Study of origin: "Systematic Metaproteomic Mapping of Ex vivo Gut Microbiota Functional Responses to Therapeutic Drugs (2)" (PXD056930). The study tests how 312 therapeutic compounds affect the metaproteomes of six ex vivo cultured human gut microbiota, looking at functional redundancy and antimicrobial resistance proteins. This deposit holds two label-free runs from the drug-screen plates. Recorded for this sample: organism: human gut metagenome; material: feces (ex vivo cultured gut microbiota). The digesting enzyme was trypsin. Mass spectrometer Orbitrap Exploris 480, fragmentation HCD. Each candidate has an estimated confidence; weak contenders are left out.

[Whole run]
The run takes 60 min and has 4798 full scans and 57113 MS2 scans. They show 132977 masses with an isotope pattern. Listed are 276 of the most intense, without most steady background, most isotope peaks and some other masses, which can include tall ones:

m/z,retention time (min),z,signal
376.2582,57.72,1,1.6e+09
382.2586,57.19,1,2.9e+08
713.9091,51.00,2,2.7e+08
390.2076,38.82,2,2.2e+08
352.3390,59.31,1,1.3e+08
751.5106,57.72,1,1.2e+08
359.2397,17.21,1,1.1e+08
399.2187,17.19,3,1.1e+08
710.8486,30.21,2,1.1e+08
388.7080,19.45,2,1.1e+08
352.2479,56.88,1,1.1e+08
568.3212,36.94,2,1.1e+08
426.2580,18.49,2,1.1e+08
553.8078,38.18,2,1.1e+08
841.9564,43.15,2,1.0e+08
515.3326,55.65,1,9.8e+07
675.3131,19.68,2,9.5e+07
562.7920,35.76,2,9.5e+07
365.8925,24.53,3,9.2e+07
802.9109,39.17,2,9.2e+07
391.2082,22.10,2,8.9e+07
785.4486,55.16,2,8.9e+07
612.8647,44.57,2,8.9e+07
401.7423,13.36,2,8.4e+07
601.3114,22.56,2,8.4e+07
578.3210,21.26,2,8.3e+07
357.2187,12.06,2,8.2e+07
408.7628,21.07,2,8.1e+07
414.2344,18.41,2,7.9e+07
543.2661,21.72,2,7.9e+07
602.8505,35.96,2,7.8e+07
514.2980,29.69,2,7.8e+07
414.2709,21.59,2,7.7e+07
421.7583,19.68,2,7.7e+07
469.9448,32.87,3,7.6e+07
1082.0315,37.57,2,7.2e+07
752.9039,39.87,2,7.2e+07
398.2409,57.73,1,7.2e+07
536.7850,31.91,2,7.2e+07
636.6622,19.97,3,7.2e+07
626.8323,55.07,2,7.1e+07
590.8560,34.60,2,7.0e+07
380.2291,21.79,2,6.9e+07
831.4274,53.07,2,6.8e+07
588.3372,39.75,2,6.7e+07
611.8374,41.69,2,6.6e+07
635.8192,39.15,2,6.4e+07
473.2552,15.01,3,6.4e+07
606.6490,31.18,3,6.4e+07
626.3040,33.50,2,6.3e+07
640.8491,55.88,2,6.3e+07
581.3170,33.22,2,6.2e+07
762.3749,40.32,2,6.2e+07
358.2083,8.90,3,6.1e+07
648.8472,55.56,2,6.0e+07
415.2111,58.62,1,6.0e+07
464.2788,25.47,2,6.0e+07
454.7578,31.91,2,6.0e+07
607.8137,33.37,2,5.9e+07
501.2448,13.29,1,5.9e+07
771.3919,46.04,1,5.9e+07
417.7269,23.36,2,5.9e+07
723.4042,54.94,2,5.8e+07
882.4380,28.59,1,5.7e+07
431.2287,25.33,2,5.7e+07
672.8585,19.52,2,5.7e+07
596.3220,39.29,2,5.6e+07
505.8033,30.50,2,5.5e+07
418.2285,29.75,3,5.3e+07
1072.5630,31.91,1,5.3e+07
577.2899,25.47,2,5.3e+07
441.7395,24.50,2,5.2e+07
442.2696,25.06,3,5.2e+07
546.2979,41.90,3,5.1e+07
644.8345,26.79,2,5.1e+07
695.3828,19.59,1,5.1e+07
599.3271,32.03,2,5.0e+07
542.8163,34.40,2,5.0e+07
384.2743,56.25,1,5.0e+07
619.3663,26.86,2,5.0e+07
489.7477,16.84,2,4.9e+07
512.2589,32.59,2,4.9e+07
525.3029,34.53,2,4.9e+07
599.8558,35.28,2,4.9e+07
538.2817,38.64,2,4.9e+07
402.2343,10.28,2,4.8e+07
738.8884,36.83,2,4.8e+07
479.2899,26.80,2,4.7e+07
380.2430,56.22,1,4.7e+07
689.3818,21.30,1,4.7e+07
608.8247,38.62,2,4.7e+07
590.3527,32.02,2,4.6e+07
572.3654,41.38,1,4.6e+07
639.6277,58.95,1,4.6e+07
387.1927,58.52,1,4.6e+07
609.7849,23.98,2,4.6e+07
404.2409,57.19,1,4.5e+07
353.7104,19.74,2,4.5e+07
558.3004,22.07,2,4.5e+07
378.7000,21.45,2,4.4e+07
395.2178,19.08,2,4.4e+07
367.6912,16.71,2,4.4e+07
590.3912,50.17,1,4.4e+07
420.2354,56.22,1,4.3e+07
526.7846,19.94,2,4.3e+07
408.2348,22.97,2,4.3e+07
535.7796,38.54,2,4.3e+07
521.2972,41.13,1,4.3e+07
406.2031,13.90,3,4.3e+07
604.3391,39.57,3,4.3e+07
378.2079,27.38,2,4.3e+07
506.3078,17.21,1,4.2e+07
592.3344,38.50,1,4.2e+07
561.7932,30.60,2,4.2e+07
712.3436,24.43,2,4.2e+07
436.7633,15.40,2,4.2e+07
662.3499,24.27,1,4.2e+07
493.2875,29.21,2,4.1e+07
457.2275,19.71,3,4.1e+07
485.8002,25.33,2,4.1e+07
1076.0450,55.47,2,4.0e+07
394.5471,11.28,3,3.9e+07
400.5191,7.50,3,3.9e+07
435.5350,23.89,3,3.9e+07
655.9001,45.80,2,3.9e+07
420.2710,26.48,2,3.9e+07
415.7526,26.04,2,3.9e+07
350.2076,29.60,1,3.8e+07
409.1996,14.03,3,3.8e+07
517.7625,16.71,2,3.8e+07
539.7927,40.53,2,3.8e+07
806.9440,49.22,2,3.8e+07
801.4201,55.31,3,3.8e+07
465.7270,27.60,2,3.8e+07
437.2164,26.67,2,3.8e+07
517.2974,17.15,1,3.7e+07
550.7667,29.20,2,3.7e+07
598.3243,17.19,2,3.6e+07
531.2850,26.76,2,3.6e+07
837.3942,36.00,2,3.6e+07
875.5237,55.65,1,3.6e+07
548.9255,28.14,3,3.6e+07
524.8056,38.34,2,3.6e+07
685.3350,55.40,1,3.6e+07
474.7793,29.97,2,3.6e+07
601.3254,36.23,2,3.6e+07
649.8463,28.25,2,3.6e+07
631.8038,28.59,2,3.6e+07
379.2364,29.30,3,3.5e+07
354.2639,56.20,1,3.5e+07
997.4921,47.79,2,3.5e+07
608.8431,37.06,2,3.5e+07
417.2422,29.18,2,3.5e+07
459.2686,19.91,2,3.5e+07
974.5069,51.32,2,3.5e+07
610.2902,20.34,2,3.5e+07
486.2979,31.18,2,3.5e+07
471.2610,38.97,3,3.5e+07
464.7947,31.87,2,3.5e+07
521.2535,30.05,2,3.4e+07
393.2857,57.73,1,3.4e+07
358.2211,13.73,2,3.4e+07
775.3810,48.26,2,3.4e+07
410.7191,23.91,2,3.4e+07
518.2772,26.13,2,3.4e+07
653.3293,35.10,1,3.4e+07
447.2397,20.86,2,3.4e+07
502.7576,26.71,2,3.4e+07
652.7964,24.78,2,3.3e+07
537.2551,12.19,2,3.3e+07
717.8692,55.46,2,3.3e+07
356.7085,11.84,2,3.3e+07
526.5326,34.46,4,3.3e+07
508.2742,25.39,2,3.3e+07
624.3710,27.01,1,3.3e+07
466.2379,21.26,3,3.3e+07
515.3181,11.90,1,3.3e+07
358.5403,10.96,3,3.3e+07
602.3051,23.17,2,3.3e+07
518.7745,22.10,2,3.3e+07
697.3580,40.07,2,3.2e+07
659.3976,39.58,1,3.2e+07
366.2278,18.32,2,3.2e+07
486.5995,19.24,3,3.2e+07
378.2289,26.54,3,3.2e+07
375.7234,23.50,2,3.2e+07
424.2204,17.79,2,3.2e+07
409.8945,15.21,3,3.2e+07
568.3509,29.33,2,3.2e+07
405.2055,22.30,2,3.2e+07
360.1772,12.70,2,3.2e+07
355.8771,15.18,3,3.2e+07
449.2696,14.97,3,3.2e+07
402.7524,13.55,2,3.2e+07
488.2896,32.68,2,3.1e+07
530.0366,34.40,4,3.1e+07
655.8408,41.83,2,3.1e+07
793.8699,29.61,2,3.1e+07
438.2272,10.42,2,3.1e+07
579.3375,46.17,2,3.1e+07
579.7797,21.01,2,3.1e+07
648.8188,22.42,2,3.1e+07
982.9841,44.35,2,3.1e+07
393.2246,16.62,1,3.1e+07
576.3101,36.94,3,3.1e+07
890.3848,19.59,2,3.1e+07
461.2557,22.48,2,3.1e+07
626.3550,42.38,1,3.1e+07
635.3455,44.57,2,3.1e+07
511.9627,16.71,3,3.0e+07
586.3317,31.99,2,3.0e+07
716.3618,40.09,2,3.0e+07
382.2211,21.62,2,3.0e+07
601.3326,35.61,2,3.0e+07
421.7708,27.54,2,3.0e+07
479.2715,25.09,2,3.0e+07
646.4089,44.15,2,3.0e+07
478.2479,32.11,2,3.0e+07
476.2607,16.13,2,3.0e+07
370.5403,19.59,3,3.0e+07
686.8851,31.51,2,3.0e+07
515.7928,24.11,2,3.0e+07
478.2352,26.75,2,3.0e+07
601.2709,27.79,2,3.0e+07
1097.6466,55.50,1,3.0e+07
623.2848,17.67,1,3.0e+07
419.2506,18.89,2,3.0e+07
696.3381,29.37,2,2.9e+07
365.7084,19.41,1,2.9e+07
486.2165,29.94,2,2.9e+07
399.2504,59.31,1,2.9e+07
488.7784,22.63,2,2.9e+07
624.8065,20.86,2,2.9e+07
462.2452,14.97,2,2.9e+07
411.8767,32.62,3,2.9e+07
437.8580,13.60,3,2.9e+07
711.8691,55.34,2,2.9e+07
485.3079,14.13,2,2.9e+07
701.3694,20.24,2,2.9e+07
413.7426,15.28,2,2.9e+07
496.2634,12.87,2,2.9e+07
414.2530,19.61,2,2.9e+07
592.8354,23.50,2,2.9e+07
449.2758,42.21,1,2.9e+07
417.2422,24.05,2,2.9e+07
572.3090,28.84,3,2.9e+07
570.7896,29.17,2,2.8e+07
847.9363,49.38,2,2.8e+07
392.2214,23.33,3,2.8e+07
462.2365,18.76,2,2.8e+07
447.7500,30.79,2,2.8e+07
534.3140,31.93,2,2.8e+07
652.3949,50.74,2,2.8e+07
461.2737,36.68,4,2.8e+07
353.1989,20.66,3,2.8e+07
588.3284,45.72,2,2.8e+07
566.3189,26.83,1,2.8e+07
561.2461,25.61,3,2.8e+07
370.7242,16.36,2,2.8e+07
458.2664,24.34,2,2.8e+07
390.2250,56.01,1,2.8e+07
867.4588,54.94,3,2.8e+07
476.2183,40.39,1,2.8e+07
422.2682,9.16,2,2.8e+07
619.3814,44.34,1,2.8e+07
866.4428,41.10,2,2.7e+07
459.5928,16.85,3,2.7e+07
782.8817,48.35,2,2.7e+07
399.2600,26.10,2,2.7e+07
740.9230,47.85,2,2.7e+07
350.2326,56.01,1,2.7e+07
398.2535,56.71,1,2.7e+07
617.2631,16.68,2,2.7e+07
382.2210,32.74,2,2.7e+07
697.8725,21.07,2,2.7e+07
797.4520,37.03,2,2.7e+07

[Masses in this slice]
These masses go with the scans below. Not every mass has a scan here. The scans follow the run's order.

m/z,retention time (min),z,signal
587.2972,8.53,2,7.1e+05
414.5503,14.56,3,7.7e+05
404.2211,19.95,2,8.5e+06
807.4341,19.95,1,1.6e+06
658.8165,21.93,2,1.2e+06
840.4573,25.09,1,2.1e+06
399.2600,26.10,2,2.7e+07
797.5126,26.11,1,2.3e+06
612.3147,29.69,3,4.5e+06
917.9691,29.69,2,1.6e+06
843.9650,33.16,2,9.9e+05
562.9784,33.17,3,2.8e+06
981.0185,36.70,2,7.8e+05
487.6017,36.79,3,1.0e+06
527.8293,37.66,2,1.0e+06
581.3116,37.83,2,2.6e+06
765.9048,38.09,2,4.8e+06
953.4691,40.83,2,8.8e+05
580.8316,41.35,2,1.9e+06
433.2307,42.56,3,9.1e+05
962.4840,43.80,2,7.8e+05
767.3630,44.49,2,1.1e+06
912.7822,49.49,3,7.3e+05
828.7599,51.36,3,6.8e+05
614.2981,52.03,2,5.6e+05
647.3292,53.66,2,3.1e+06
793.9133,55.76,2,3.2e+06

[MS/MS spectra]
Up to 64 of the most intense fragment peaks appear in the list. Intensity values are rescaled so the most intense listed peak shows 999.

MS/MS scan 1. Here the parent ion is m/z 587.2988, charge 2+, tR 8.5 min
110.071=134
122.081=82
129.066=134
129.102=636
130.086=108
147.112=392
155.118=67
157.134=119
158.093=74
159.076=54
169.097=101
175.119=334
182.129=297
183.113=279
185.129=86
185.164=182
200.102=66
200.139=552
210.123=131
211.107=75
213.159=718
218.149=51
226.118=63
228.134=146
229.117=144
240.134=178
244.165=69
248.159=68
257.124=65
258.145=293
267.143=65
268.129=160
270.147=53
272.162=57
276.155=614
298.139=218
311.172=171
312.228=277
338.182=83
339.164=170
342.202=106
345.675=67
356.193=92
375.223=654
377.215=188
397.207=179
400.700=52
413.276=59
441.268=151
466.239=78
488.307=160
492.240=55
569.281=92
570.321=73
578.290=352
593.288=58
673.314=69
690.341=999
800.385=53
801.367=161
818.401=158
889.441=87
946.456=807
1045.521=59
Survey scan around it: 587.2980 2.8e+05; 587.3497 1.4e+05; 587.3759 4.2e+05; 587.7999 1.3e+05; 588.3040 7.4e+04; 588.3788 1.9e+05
Candidate sequences:
* QVGAQPTDTTR (0.99)
Peak labels: int. GA at 129.066, y_1-17 at 158.093, y_1 at 175.119, int. AQ at 200.102, a_2 at 200.139, b_2-18 at 210.123, b_2-17 at 211.107, int. QP at 226.118, b_2 at 228.134, int. GAQ at 257.124, b_3-18 at 267.143, b_3-17 at 268.129, b_4-18 at 338.182, b_4-17 at 339.164, y_6^2 at 345.675, b_4 at 356.193, y_3 at 377.215, y_7-18^2 at 400.700, b_5-18 at 466.239, y_4 at 492.240, precursor-18^2 at 578.290, y_5 at 593.288, y_6-17 at 673.314, y_6 at 690.341, y_7-18 at 800.385, y_7-17 at 801.367, y_7 at 818.401, y_8 at 889.441, y_9 at 946.456, y_10 at 1045.521

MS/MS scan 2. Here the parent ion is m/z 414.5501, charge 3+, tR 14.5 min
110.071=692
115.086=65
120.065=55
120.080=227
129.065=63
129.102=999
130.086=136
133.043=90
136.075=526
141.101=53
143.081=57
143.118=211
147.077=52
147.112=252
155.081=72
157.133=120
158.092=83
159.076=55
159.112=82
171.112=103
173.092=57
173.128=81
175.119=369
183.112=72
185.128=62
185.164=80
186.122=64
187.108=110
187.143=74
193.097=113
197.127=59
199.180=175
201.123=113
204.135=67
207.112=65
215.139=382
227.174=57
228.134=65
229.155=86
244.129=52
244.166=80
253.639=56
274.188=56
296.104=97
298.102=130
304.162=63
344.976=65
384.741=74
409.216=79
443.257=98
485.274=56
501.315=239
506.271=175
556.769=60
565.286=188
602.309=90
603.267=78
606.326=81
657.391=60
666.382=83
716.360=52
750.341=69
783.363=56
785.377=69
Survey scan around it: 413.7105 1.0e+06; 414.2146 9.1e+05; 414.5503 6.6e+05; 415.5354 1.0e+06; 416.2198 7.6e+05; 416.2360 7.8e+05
Candidate sequences:
* KAYKDEPSFR as its M+1 isotope (0.99)
Peak labels: Imm-F at 120.080, Imm-Y at 136.075, y_1-17 at 158.092, y_1 at 175.119, b_2-17 at 183.112, y_4^2 at 253.639, y_3 at 409.216, y_4 at 506.271, y_9^2 at 556.769, b_5 at 606.326, y_6 at 750.341

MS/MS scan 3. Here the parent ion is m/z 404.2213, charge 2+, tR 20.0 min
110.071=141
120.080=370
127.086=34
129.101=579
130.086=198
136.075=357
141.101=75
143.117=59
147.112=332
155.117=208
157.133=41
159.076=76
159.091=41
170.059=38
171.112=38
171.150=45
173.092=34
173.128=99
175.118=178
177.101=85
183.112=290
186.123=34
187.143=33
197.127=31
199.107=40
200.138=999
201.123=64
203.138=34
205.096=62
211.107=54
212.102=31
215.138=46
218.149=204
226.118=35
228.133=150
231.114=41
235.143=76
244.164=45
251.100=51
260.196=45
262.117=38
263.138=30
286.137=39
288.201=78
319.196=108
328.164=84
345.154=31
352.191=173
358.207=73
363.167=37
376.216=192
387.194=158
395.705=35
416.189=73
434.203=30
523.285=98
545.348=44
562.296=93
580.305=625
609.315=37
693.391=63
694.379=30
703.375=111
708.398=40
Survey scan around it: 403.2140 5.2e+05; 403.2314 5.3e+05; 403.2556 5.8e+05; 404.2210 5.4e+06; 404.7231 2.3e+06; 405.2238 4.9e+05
Candidate sequences:
* NLGFGTAK (0.99)
Peak labels: Imm-F at 120.080, y_1-18 at 129.101, y_1-17 at 130.086, int. LG-28 at 143.117, y_1 at 147.112, int. GT at 159.076, int. LG at 171.112, int. TA at 173.092, int. GF-28 at 177.101, a_2 at 200.138, y_2-17 at 201.123, int. GF at 205.096, b_2-17 at 211.107, y_2 at 218.149, b_2 at 228.133, int. GFG at 262.117, y_3 at 319.196, y_4-18 at 358.207, int. GFGT at 363.167, y_4 at 376.216, precursor-17^2 at 395.705, y_5 at 523.285, y_6-18 at 562.296, y_6 at 580.305, y_7 at 693.391

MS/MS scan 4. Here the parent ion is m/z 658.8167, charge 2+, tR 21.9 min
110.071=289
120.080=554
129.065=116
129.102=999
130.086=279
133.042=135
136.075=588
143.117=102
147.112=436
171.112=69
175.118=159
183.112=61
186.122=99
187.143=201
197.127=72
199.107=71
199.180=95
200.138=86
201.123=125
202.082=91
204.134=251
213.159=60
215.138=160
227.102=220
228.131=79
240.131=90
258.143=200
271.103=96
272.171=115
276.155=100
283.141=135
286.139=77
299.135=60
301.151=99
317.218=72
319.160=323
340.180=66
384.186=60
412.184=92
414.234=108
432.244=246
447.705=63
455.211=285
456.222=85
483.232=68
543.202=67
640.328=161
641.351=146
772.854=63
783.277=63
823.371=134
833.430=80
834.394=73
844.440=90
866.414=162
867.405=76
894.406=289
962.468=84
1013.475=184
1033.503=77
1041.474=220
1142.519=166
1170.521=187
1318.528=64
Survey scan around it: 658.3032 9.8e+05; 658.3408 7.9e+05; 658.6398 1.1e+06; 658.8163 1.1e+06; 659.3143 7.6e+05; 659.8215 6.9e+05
Candidate sequences:
* YYRPENAFEK (0.75)
Peak labels: Imm-F at 120.080, y_1-18 at 129.102, y_1-17 at 130.086, Imm-Y at 136.075, y_1 at 147.112, y_2-18 at 258.143, y_2 at 276.155, a_2 at 299.135, b_6^2 at 412.184, b_7^2 at 447.705, b_3 at 483.232, b_6 at 823.371, y_7 at 834.394, a_7 at 866.414, b_7 at 894.406, a_8 at 1013.475, b_8 at 1041.474, a_9 at 1142.519, b_9 at 1170.521

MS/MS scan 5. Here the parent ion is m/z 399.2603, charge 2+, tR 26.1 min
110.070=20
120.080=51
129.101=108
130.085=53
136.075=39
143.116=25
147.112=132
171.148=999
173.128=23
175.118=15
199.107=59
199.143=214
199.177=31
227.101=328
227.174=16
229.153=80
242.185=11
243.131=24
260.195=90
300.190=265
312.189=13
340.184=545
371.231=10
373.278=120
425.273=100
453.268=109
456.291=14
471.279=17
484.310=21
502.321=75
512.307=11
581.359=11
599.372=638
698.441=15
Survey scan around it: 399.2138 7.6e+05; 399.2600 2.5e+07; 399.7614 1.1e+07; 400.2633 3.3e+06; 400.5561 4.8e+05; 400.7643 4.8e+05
Candidate sequences:
* VVPELIK (0.99)
Peak labels: y_1-18 at 129.101, y_1-17 at 130.085, y_1 at 147.112, a_2 at 171.148, int. PE-28 at 199.107, b_2 at 199.143, int. LI-28 at 199.177, int. PE at 227.101, int. LI at 227.174, y_2-18 at 242.185, int. EL at 243.131, y_2 at 260.195, y_5^2 at 300.190, int. PEL at 340.184, y_3 at 373.278, int. PELI at 453.268, y_4-18 at 484.310, y_4 at 502.321, y_5-18 at 581.359, y_5 at 599.372, y_6 at 698.441

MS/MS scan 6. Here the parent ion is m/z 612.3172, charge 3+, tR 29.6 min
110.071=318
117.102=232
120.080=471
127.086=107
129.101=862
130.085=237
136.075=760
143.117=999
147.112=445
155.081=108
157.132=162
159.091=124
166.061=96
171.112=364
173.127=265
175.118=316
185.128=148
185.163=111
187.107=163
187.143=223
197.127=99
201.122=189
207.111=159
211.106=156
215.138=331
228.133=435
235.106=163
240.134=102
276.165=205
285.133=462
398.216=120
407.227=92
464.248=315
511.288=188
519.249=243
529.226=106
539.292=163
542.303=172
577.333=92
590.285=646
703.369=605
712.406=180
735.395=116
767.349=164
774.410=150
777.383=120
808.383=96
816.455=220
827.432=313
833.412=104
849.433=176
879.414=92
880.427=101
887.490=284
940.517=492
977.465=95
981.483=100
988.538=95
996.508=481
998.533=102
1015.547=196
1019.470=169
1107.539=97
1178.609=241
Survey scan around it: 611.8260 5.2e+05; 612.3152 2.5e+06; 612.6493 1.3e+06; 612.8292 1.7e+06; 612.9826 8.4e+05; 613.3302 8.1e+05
Candidate sequences:
* AVDNEKYQALLANETR (0.99)
Peak labels: Imm-Y at 136.075, a_2 at 143.117, b_2 at 171.112, y_1 at 175.118, y_2 at 276.165, y_4 at 519.249, b_5 at 529.226, y_5 at 590.285, y_6 at 703.369, y_7 at 816.455, y_8 at 887.490, y_9 at 1015.547, b_9 at 1019.470, y_10 at 1178.609

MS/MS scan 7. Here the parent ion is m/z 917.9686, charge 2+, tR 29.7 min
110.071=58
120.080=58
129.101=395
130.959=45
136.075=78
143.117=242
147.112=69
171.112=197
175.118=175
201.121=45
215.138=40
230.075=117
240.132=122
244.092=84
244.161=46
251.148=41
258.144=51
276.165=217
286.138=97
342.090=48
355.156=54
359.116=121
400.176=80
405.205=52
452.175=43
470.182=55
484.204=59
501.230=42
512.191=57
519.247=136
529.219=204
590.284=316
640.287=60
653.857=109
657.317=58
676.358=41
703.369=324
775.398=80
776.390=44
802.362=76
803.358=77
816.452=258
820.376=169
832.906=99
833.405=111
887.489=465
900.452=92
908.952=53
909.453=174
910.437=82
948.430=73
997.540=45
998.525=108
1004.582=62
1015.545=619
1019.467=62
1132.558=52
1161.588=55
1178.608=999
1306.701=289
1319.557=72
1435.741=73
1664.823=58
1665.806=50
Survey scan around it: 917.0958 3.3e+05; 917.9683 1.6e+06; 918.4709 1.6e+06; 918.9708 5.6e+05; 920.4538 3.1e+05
Same neutral mass as scan 6, at another charge and at about the same time. Shared peaks include that scan's y_2, y_4, y_5, y_6, y_7, y_8, y_9 and y_10.
Candidate sequences:
* AVDNEKYQALLANETR (0.99)
Peak labels: Imm-Y at 136.075, a_2 at 143.117, b_2 at 171.112, y_1 at 175.118, int. DN at 230.075, int. NE at 244.092, a_3 at 258.144, y_2 at 276.165, b_3 at 286.138, int. DNE at 359.116, b_4 at 400.176, y_3 at 405.205, b_9-18^2 at 501.230, b_5-17 at 512.191, y_4 at 519.247, b_5 at 529.219, y_5 at 590.284, b_6-17 at 640.287, y_11^2 at 653.857, b_6 at 657.317, y_6 at 703.369, y_13^2 at 775.398, b_7-18 at 802.362, b_7-17 at 803.358, y_7 at 816.452, b_7 at 820.376, y_14^2 at 832.906, y_14^2 M+1 at 833.405, y_8 at 887.489, precursor-18^2 at 908.952, precursor-17^2 at 909.453, b_8 at 948.430, y_9-18 at 997.540, y_9-17 at 998.525, y_9 at 1015.545, b_9 at 1019.467, b_10 at 1132.558, y_10-17 at 1161.588, y_10 at 1178.608, y_11 at 1306.701, y_12 at 1435.741, y_14 at 1664.823

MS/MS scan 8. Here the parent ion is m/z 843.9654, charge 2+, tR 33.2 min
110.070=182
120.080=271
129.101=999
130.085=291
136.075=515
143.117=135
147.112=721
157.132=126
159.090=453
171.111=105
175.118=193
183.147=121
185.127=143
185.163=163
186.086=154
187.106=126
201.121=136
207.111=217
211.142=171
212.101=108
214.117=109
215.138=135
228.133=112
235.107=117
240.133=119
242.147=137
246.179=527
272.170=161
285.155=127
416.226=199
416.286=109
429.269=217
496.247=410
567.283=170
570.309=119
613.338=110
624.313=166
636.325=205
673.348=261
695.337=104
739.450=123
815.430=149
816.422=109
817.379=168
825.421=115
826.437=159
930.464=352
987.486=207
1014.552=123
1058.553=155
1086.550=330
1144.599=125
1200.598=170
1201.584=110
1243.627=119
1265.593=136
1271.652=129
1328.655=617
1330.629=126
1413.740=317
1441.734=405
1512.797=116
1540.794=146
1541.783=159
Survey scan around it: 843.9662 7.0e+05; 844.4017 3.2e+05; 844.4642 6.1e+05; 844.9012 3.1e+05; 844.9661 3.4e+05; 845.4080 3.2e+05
Candidate sequences:
* GMTREELIGVNAGIVK (0.99)
Peak labels: y_1-18 at 129.101, y_1-17 at 130.085, y_1 at 147.112, int. AGI at 242.147, y_2 at 246.179, int. VNA at 285.155, y_4 at 416.286, b_12^2 at 636.325, b_7 at 817.379, b_8 at 930.464, b_9 at 987.486, a_10 at 1058.553, b_10 at 1086.550, b_11 at 1200.598, b_13 at 1328.655, a_14 at 1413.740, b_14 at 1441.734, b_15 at 1540.794

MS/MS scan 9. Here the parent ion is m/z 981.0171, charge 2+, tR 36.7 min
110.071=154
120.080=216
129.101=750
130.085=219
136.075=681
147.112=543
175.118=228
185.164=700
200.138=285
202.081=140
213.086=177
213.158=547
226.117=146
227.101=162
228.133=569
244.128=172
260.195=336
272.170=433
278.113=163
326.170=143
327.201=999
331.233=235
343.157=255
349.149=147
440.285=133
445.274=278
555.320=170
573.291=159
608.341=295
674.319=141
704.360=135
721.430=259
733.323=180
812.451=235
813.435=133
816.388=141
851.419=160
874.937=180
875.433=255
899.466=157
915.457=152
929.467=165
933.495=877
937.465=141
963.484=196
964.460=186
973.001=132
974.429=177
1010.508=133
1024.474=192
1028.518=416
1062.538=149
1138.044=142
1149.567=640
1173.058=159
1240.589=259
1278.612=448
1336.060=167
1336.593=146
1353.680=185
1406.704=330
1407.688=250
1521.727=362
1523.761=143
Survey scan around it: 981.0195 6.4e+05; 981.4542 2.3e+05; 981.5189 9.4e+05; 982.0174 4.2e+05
Candidate sequences:
* VINLDKESEPDIYNAIK (0.99)
Peak labels: y_1-18 at 129.101, y_1-17 at 130.085, Imm-Y at 136.075, y_1 at 147.112, a_2 at 185.164, int. IN-28 at 200.138, int. PD at 213.086, b_2 at 213.158, int. EP at 227.101, int. IN at 228.133, int. DK at 244.128, y_2 at 260.195, int. YN at 278.113, int. PDI at 326.170, b_3 at 327.201, y_3 at 331.233, int. NLD at 343.157, int. YNA at 349.149, b_4 at 440.285, y_4 at 445.274, b_5 at 555.320, y_5 at 608.341, y_6 at 721.430, b_7 at 812.451, b_15^2 at 851.419, y_15^2 at 874.937, y_15^2 M+1 at 875.433, b_8 at 899.466, y_8 at 933.495, b_9-18 at 1010.508, b_9 at 1028.518, y_9 at 1062.538, y_10 at 1149.567, b_11 at 1240.589, y_11 at 1278.612, b_12 at 1353.680, y_12 at 1406.704, y_13 at 1521.727

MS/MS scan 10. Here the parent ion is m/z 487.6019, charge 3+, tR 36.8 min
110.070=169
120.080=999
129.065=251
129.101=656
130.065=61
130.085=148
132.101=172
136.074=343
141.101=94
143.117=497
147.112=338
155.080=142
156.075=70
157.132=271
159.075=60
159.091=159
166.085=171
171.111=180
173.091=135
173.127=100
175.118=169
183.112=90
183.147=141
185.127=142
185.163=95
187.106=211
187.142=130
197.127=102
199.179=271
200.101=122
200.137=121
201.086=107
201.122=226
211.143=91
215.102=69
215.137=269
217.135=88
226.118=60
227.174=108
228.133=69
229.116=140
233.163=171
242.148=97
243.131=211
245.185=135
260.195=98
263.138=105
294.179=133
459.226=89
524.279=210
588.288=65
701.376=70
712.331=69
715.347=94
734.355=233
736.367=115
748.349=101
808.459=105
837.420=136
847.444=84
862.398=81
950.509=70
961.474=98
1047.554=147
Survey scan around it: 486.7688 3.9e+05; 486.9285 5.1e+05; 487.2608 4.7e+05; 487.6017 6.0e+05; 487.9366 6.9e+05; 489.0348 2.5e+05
Candidate sequences:
* AGAITPLTHSAFFK (0.99)
Peak labels: Imm-H at 110.070, Imm-F at 120.080, b_2 at 129.065, y_1-18 at 129.101, y_1-17 at 130.085, y_1 at 147.112, b_3 at 200.101, int. GAI at 242.148, y_2 at 294.179, y_9^2 at 524.279, y_6 at 736.367, y_7 at 837.420, y_8 at 950.509, y_9 at 1047.554

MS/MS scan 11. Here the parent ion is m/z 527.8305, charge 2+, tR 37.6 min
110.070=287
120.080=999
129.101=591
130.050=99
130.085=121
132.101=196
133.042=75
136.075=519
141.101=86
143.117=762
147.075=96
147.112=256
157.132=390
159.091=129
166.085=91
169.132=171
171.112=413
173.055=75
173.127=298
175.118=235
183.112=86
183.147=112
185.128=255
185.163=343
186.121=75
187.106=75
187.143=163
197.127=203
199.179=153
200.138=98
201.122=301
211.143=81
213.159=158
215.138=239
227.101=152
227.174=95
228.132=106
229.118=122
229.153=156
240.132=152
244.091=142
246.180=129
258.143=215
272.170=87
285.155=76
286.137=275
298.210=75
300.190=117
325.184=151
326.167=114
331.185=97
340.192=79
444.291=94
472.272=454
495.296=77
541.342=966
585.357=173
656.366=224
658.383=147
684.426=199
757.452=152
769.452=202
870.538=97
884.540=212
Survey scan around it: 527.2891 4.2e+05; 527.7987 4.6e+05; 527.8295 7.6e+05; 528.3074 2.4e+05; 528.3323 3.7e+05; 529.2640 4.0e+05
Candidate sequences:
* AVSLVLPEVK (0.99)
Peak labels: y_1-18 at 129.101, y_1-17 at 130.085, a_2 at 143.117, y_1 at 147.112, b_2 at 171.112, y_2-17 at 229.153, b_3-18 at 240.132, y_2 at 246.180, b_3 at 258.143, int. VSL at 300.190, int. PEV at 326.167, y_4 at 472.272, y_5 at 585.357, y_6 at 684.426, y_8 at 884.540

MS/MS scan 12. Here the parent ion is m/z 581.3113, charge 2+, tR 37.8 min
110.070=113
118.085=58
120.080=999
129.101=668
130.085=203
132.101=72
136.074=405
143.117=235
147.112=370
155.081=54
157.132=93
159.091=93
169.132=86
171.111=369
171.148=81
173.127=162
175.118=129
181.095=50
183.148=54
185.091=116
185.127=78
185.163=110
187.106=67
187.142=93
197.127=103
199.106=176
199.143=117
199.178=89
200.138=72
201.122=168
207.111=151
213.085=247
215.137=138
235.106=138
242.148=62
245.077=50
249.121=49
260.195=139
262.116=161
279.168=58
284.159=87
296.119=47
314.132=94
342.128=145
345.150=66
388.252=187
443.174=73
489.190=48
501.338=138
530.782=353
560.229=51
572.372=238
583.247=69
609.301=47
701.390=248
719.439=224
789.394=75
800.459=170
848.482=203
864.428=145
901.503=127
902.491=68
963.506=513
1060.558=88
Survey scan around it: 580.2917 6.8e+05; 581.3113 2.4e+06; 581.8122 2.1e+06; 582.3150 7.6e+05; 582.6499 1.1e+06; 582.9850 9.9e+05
Candidate sequences:
* TPDEFALGALK (0.99)
Peak labels: Imm-F at 120.080, y_1-18 at 129.101, y_1-17 at 130.085, y_1 at 147.112, int. AL-28 at 157.132, a_2 at 171.111, b_2-18 at 181.095, int. PD-28 at 185.091, int. AL at 185.127, b_2 at 199.106, int. PD at 213.085, int. ALG at 242.148, int. DE at 245.077, y_2 at 260.195, b_3-18 at 296.119, b_3 at 314.132, int. PDE at 342.128, y_4 at 388.252, b_4 at 443.174, int. PDEF at 489.190, y_5 at 501.338, y_10^2 at 530.782, int. PDEFA at 560.229, y_6 at 572.372, y_7 at 719.439, y_8 at 848.482, y_9 at 963.506, y_10 at 1060.558

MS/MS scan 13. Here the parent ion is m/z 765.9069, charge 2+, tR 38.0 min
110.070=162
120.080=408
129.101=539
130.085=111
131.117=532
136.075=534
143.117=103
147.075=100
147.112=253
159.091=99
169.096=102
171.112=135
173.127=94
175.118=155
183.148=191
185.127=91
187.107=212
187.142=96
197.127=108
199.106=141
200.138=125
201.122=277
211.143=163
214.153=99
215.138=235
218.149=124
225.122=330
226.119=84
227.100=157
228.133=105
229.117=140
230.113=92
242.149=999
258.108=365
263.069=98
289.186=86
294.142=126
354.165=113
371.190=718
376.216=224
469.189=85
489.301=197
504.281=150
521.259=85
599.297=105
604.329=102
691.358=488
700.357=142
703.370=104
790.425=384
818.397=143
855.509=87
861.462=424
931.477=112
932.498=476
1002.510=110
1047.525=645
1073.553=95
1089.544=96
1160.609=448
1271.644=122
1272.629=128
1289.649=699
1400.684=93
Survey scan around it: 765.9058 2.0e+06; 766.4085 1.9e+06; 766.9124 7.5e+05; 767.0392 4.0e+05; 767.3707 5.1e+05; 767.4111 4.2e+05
Candidate sequences:
* IQELDAAVSDLSAAK (0.99)
Peak labels: y_1-18 at 129.101, y_1-17 at 130.085, int. AV-28 at 143.117, y_1 at 147.112, int. VS-18 at 169.096, int. AV at 171.112, int. VS at 187.107, y_2-18 at 200.138, y_2-17 at 201.122, a_2 at 214.153, y_2 at 218.149, b_2-17 at 225.122, int. LD at 229.117, int. SAA at 230.113, b_2 at 242.149, int. QE at 258.108, y_3 at 289.186, b_3-17 at 354.165, b_3 at 371.190, y_4 at 376.216, y_5 at 489.301, b_5 at 599.297, y_6 at 604.329, y_7 at 691.358, y_14-18^2 at 700.357, y_8 at 790.425, y_9 at 861.462, y_10 at 932.498, y_11 at 1047.525, y_12 at 1160.609, y_13-18 at 1271.644, y_13-17 at 1272.629, y_13 at 1289.649, y_14-17 at 1400.684

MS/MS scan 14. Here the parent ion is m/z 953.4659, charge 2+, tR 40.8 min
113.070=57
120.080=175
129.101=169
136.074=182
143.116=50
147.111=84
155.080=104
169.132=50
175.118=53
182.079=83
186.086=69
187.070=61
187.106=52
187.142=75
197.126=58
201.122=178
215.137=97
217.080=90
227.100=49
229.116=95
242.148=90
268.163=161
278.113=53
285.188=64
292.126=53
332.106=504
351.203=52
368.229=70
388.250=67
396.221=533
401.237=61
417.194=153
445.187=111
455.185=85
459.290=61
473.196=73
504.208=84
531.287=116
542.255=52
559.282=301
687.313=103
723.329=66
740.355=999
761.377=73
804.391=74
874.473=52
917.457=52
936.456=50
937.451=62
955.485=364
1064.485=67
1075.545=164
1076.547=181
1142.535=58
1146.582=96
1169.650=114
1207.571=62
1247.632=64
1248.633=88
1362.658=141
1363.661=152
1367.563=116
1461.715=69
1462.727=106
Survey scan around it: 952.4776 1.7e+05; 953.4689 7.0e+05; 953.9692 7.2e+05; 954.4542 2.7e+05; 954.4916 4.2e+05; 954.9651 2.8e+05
Candidate sequences:
* TDDIVDTAGTLC(cam)NAAGALK (0.99)
Peak labels: y_1-18 at 129.101, y_1 at 147.111, b_2 at 217.080, b_3 at 332.106, y_4 at 388.250, a_4 at 417.194, b_4 at 445.187, y_5 at 459.290, y_8 at 804.391, y_11 at 1075.545, y_11 M+1 at 1076.547, y_12 at 1146.582, y_13 at 1247.632, y_13 M+1 at 1248.633, y_14 at 1362.658, y_14 M+1 at 1363.661, y_15 at 1461.715, y_15 M+1 at 1462.727

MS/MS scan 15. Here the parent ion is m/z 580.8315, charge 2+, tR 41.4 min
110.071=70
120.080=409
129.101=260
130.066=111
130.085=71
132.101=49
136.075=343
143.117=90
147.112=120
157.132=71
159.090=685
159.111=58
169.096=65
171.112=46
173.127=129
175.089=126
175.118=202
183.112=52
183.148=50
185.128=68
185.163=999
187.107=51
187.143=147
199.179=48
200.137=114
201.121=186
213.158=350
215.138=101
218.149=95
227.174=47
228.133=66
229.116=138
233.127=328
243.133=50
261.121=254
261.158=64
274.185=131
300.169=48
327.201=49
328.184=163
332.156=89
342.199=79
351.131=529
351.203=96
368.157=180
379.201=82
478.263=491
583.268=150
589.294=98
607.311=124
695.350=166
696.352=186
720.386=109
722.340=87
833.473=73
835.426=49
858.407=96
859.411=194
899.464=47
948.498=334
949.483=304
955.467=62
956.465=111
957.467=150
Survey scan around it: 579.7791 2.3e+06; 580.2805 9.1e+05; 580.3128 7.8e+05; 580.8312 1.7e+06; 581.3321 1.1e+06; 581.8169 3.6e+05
Candidate sequences:
* VIDLLEPYAK (0.99)
Peak labels: y_1-18 at 129.101, y_1-17 at 130.085, Imm-Y at 136.075, y_1 at 147.112, a_2 at 185.163, y_2-18 at 200.137, y_2-17 at 201.121, b_2 at 213.158, y_2 at 218.149, b_3 at 328.184, int. PYA at 332.156, int. IDL at 342.199, y_4 at 478.263, y_5-18 at 589.294, y_6 at 720.386, y_7 at 833.473, y_8 at 948.498

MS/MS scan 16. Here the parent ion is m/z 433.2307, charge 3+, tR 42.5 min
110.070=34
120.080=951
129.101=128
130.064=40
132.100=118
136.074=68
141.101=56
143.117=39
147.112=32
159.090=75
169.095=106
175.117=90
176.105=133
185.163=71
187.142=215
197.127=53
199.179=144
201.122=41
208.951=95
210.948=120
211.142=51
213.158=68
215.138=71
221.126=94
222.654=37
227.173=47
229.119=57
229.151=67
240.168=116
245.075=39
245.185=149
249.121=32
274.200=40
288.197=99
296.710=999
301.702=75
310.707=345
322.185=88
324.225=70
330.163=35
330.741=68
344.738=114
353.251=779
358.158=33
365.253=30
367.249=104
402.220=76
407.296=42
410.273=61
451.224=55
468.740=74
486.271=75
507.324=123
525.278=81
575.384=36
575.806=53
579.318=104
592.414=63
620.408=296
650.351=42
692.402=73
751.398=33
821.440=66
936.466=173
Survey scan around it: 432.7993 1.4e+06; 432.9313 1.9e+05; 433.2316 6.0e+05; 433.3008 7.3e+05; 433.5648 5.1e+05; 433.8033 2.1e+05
Candidate sequences:
* FTLDELKEFR (0.65)
* FTIDELKEFR (0.35)
I/L variants: identical fragment masses.
Peak labels (best match): Imm-F at 120.080, y_1 at 175.117, a_2 at 221.126, b_2 at 249.121, y_2 at 322.185, int. TLD at 330.163, int. LDE at 358.158, y_6-18^2 at 402.220, y_3 at 451.224, y_7^2 at 468.740, y_8^2 at 525.278, y_9^2 at 575.806, y_4 at 579.318, y_5 at 692.402, y_6 at 821.440, y_7 at 936.466

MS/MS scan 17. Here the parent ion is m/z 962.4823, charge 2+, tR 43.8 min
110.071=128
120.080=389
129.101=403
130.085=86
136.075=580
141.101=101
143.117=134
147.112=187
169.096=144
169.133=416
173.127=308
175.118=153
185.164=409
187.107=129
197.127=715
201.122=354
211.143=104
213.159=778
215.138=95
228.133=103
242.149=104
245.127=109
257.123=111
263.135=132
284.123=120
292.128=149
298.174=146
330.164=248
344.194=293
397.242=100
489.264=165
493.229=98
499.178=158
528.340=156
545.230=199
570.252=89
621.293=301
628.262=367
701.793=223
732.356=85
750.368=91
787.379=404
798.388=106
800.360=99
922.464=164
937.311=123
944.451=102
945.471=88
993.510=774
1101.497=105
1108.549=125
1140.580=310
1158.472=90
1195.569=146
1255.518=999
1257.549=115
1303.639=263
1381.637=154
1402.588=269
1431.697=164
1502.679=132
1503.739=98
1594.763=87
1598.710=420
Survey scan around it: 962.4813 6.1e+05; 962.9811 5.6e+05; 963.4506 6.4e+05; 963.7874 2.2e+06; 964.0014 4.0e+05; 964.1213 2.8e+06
Candidate sequences:
* VIIPVFPGTNC(cam)EYDTAK (0.90)
Peak labels: Imm-F at 120.080, y_1-18 at 129.101, y_1-17 at 130.085, Imm-Y at 136.075, y_1 at 147.112, a_2 at 185.164, y_2-17 at 201.122, b_2 at 213.159, int. PVF at 344.194, y_11^2 at 628.262, y_12^2 at 701.793, y_10 at 1158.472, y_11 at 1255.518, y_12 at 1402.588, y_14 at 1598.710
Further peaks fit a co-eluting peptide: SLEYQYFPFKPEGYR [z=2] - y_1 at 175.118, b_3 at 330.164, b_4 at 493.229, y_5 at 621.293, y_8 at 993.510, y_9 at 1140.580, y_10 at 1303.639, y_11 at 1431.697, y_12 at 1594.763

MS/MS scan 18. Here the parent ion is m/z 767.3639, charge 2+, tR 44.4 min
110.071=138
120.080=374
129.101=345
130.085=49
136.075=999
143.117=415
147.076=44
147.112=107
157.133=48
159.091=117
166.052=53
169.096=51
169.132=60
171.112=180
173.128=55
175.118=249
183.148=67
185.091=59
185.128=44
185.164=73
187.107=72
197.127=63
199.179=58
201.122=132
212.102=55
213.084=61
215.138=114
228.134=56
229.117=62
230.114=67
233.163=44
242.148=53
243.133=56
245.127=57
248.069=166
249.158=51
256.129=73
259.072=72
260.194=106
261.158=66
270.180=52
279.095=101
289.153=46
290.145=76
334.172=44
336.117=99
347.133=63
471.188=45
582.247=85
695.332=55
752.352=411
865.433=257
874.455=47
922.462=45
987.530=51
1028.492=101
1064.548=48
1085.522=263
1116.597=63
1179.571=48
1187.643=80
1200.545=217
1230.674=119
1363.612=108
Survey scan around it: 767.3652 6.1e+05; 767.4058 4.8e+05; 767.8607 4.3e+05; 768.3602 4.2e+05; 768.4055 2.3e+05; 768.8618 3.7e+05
Candidate sequences:
* GIYDGYLGLYEDR (0.99)
Peak labels: Imm-Y at 136.075, a_2 at 143.117, b_2 at 171.112, y_1 at 175.118, int. YD at 279.095, y_2 at 290.145, b_3 at 334.172, int. YDG at 336.117, y_4 at 582.247, y_5 at 695.332, y_6 at 752.352, y_7 at 865.433, y_8 at 1028.492, y_9 at 1085.522, y_10 at 1200.545, y_11 at 1363.612

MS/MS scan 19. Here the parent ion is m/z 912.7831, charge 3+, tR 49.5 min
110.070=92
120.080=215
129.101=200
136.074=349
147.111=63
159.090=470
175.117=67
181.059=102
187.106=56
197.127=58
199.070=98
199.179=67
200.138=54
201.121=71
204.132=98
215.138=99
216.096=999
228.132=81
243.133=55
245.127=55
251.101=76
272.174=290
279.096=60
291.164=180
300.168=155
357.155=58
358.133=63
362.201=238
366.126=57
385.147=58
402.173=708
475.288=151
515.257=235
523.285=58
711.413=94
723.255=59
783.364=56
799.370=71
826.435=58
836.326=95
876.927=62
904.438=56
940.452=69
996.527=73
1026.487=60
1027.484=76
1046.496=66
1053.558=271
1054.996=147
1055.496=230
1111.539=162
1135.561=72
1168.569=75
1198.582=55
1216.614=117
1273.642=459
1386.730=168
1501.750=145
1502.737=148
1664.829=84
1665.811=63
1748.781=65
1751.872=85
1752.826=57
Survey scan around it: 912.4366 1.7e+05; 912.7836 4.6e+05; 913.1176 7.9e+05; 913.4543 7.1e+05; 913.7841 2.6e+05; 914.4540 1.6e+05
Candidate sequences:
* SQWIIGGDGASYDIGYGGLDHVIASGK (0.99)
Peak labels: Imm-H at 110.070, y_1-18 at 129.101, Imm-Y at 136.074, y_1 at 147.111, Imm-W at 159.090, y_2-17 at 187.106, b_2-17 at 199.070, y_2 at 204.132, b_2 at 216.096, int. IGG at 228.132, int. SY at 251.101, int. WI-28 at 272.174, int. YD at 279.096, y_3 at 291.164, int. WI at 300.168, y_4 at 362.201, int. SYD at 366.126, b_3-17 at 385.147, b_3 at 402.173, y_5 at 475.288, b_4 at 515.257, y_7 at 711.413, y_8 at 826.435, y_19^2 at 940.452, y_10 at 996.527, y_21^2 at 1026.487, y_11 at 1053.558, y_22^2 at 1054.996, y_22^2 M+1 at 1055.496, y_23^2 at 1111.539, y_12 at 1216.614, y_13 at 1273.642, y_14 at 1386.730, y_15 at 1501.750, y_16 at 1664.829, y_17 at 1751.872

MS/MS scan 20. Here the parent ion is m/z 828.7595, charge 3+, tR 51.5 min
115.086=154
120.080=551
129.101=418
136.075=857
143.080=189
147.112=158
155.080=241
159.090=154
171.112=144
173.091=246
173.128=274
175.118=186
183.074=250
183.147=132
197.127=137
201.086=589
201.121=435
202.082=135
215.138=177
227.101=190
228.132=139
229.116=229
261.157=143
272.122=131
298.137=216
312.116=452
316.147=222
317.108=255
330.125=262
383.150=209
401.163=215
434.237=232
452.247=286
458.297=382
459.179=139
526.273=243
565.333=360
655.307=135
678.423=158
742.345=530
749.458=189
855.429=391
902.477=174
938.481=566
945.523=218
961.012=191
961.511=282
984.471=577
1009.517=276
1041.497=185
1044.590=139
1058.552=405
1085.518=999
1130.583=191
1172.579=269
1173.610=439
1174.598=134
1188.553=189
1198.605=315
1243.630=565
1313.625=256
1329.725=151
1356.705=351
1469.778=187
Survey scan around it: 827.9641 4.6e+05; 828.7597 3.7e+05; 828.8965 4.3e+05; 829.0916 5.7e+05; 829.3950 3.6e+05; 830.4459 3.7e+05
Candidate sequences:
* EAEAYPGPSLIIAYAPC(cam)INHGLK (0.50)
* EAEAYPGPSLIIAYAPC(cam)INHGIK (0.50)
I/L variants: identical fragment masses.
Peak labels (best match): y_1-18 at 129.101, Imm-Y at 136.075, y_1 at 147.112, a_2 at 173.091, b_2-18 at 183.074, b_2 at 201.086, int. AEA at 272.122, b_3-18 at 312.116, b_3 at 330.125, b_4-18 at 383.150, b_4 at 401.163, int. PGPSL at 452.247, int. PGPSLI at 565.333, y_8 at 938.481, y_18^2 at 961.012, y_18^2 M+1 at 961.511, y_9 at 1009.517, y_10 at 1172.579, y_12 at 1356.705, y_13 at 1469.778

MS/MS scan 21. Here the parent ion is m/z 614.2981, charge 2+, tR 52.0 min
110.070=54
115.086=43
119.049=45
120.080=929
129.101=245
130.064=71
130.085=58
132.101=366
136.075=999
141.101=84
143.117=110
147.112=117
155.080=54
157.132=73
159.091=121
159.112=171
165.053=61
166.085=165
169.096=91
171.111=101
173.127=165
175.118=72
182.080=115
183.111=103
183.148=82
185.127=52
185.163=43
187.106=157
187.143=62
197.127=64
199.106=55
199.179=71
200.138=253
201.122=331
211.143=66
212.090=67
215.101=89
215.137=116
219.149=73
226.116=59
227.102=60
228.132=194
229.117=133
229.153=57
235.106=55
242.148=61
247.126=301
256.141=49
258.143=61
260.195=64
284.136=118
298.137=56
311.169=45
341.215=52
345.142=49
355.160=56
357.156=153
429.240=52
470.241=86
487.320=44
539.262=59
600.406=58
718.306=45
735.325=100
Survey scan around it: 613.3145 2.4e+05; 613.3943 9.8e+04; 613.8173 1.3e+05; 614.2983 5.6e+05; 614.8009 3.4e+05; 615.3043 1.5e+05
Candidate sequences:
* NLTDYGAFVDL (0.30)
* NITDYGAFVDL (0.30)
I/L variants: identical fragment masses.
Peak labels (best match): Imm-F at 120.080, y_1 at 132.101, Imm-Y at 136.075, int. VD-28 at 187.106, int. LT-28 at 187.143, int. LT-18 at 197.127, a_2 at 200.138, int. VD at 215.101, int. LT at 215.137, b_2 at 228.132, y_2-18 at 229.117, y_2 at 247.126, b_3-18 at 311.169, b_7-17 at 718.306, b_7 at 735.325

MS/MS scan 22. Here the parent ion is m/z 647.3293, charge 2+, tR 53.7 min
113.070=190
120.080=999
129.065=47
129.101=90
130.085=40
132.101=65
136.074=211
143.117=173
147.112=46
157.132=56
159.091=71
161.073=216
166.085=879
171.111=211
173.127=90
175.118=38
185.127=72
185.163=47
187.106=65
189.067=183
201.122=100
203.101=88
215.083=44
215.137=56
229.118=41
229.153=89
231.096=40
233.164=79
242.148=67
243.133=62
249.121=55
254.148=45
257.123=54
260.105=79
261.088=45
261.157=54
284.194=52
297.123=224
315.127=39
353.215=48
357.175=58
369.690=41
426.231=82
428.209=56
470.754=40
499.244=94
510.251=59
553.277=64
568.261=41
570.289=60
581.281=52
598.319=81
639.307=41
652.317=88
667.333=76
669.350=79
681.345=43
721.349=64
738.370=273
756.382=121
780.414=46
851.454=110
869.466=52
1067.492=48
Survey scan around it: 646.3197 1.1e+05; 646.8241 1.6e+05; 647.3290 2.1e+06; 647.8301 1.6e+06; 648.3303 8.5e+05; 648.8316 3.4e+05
Candidate sequences:
* VALENAASIAGMF (0.99)
Peak labels: Imm-F at 120.080, int. AG at 129.065, a_2 at 143.117, int. AL-28 at 157.132, int. GM-28 at 161.073, y_1 at 166.085, b_2 at 171.111, int. SI-28 at 173.127, int. AL at 185.127, int. GM at 189.067, int. SI at 201.122, int. LE-28 at 215.137, int. IAG at 242.148, int. LE at 243.133, int. NAA at 257.123, int. AGM at 260.105, b_3 at 284.194, y_2 at 297.123, int. ENA at 315.127, int. LEN at 357.175, int. ALEN at 428.209, b_5-17 at 510.251, b_6 at 598.319, b_7 at 669.350, b_8-18 at 738.370, b_8 at 756.382, b_9-18 at 851.454, b_9 at 869.466

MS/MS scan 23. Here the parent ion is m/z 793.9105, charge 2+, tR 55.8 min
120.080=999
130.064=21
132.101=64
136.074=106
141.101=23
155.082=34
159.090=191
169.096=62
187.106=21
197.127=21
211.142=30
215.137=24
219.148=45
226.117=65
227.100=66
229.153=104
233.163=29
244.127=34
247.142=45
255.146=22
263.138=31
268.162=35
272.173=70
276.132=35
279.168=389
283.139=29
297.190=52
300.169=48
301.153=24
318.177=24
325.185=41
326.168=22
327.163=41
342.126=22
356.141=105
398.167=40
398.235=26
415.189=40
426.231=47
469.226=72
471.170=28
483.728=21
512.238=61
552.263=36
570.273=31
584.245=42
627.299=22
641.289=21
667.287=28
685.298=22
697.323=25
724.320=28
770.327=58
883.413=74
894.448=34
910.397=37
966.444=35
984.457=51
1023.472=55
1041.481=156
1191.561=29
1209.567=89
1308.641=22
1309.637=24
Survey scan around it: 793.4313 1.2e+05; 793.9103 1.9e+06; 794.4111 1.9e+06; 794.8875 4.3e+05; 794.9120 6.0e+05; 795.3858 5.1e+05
Candidate sequences:
* WLDPEELTGPAVFL (0.99)
Peak labels: Imm-F at 120.080, y_1 at 132.101, int. PA-28 at 141.101, int. GP at 155.082, Imm-W at 159.090, int. PA at 169.096, int. LT-18 at 197.127, int. LT at 215.137, int. VF-28 at 219.148, int. GPA at 226.117, int. PE at 227.100, int. VF at 247.142, int. PAV at 268.162, a_2 at 272.173, y_2 at 279.168, b_2 at 300.169, int. AVF at 318.177, int. GPAV at 325.185, int. LDP at 326.168, int. TGPA at 327.163, int. DPE at 342.126, int. PEE at 356.141, int. PEEL at 469.226, int. DPEE at 471.170, int. PEELT at 570.273, b_5 at 641.289, b_6 at 770.327, b_7 at 883.413, b_8-18 at 966.444, b_8 at 984.457, b_9-18 at 1023.472, b_9 at 1041.481, b_11-18 at 1191.561, b_11 at 1209.567, b_12 at 1308.641, b_12 M+1 at 1309.637

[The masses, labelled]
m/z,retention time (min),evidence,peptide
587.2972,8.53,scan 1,QVGAQPTDTTR
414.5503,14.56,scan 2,KAYKDEPSFR as its M+1 isotope
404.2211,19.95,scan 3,NLGFGTAK
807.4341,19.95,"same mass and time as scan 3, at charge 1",NLGFGTAK
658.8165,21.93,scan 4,YYRPENAFEK (uncertain)
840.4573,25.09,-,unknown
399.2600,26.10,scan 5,VVPELIK
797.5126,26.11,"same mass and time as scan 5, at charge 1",VVPELIK
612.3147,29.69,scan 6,AVDNEKYQALLANETR
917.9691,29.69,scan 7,AVDNEKYQALLANETR
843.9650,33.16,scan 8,GMTREELIGVNAGIVK
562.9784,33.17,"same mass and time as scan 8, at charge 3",GMTREELIGVNAGIVK
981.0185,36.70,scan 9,VINLDKESEPDIYNAIK
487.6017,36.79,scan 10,AGAITPLTHSAFFK
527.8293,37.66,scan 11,AVSLVLPEVK
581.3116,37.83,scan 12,TPDEFALGALK
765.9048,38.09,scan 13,IQELDAAVSDLSAAK
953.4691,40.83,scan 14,TDDIVDTAGTLC(cam)NAAGALK
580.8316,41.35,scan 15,VIDLLEPYAK
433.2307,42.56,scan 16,FTLDELKEFR (I or L uncertain)
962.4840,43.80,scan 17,VIIPVFPGTNC(cam)EYDTAK
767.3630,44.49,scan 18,GIYDGYLGLYEDR
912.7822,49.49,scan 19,SQWIIGGDGASYDIGYGGLDHVIASGK
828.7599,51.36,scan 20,EAEAYPGPSLIIAYAPC(cam)INHGLK (I or L uncertain)
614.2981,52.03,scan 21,NLTDYGAFVDL (only a guess)
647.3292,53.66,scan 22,VALENAASIAGMF
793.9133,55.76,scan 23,WLDPEELTGPAVFL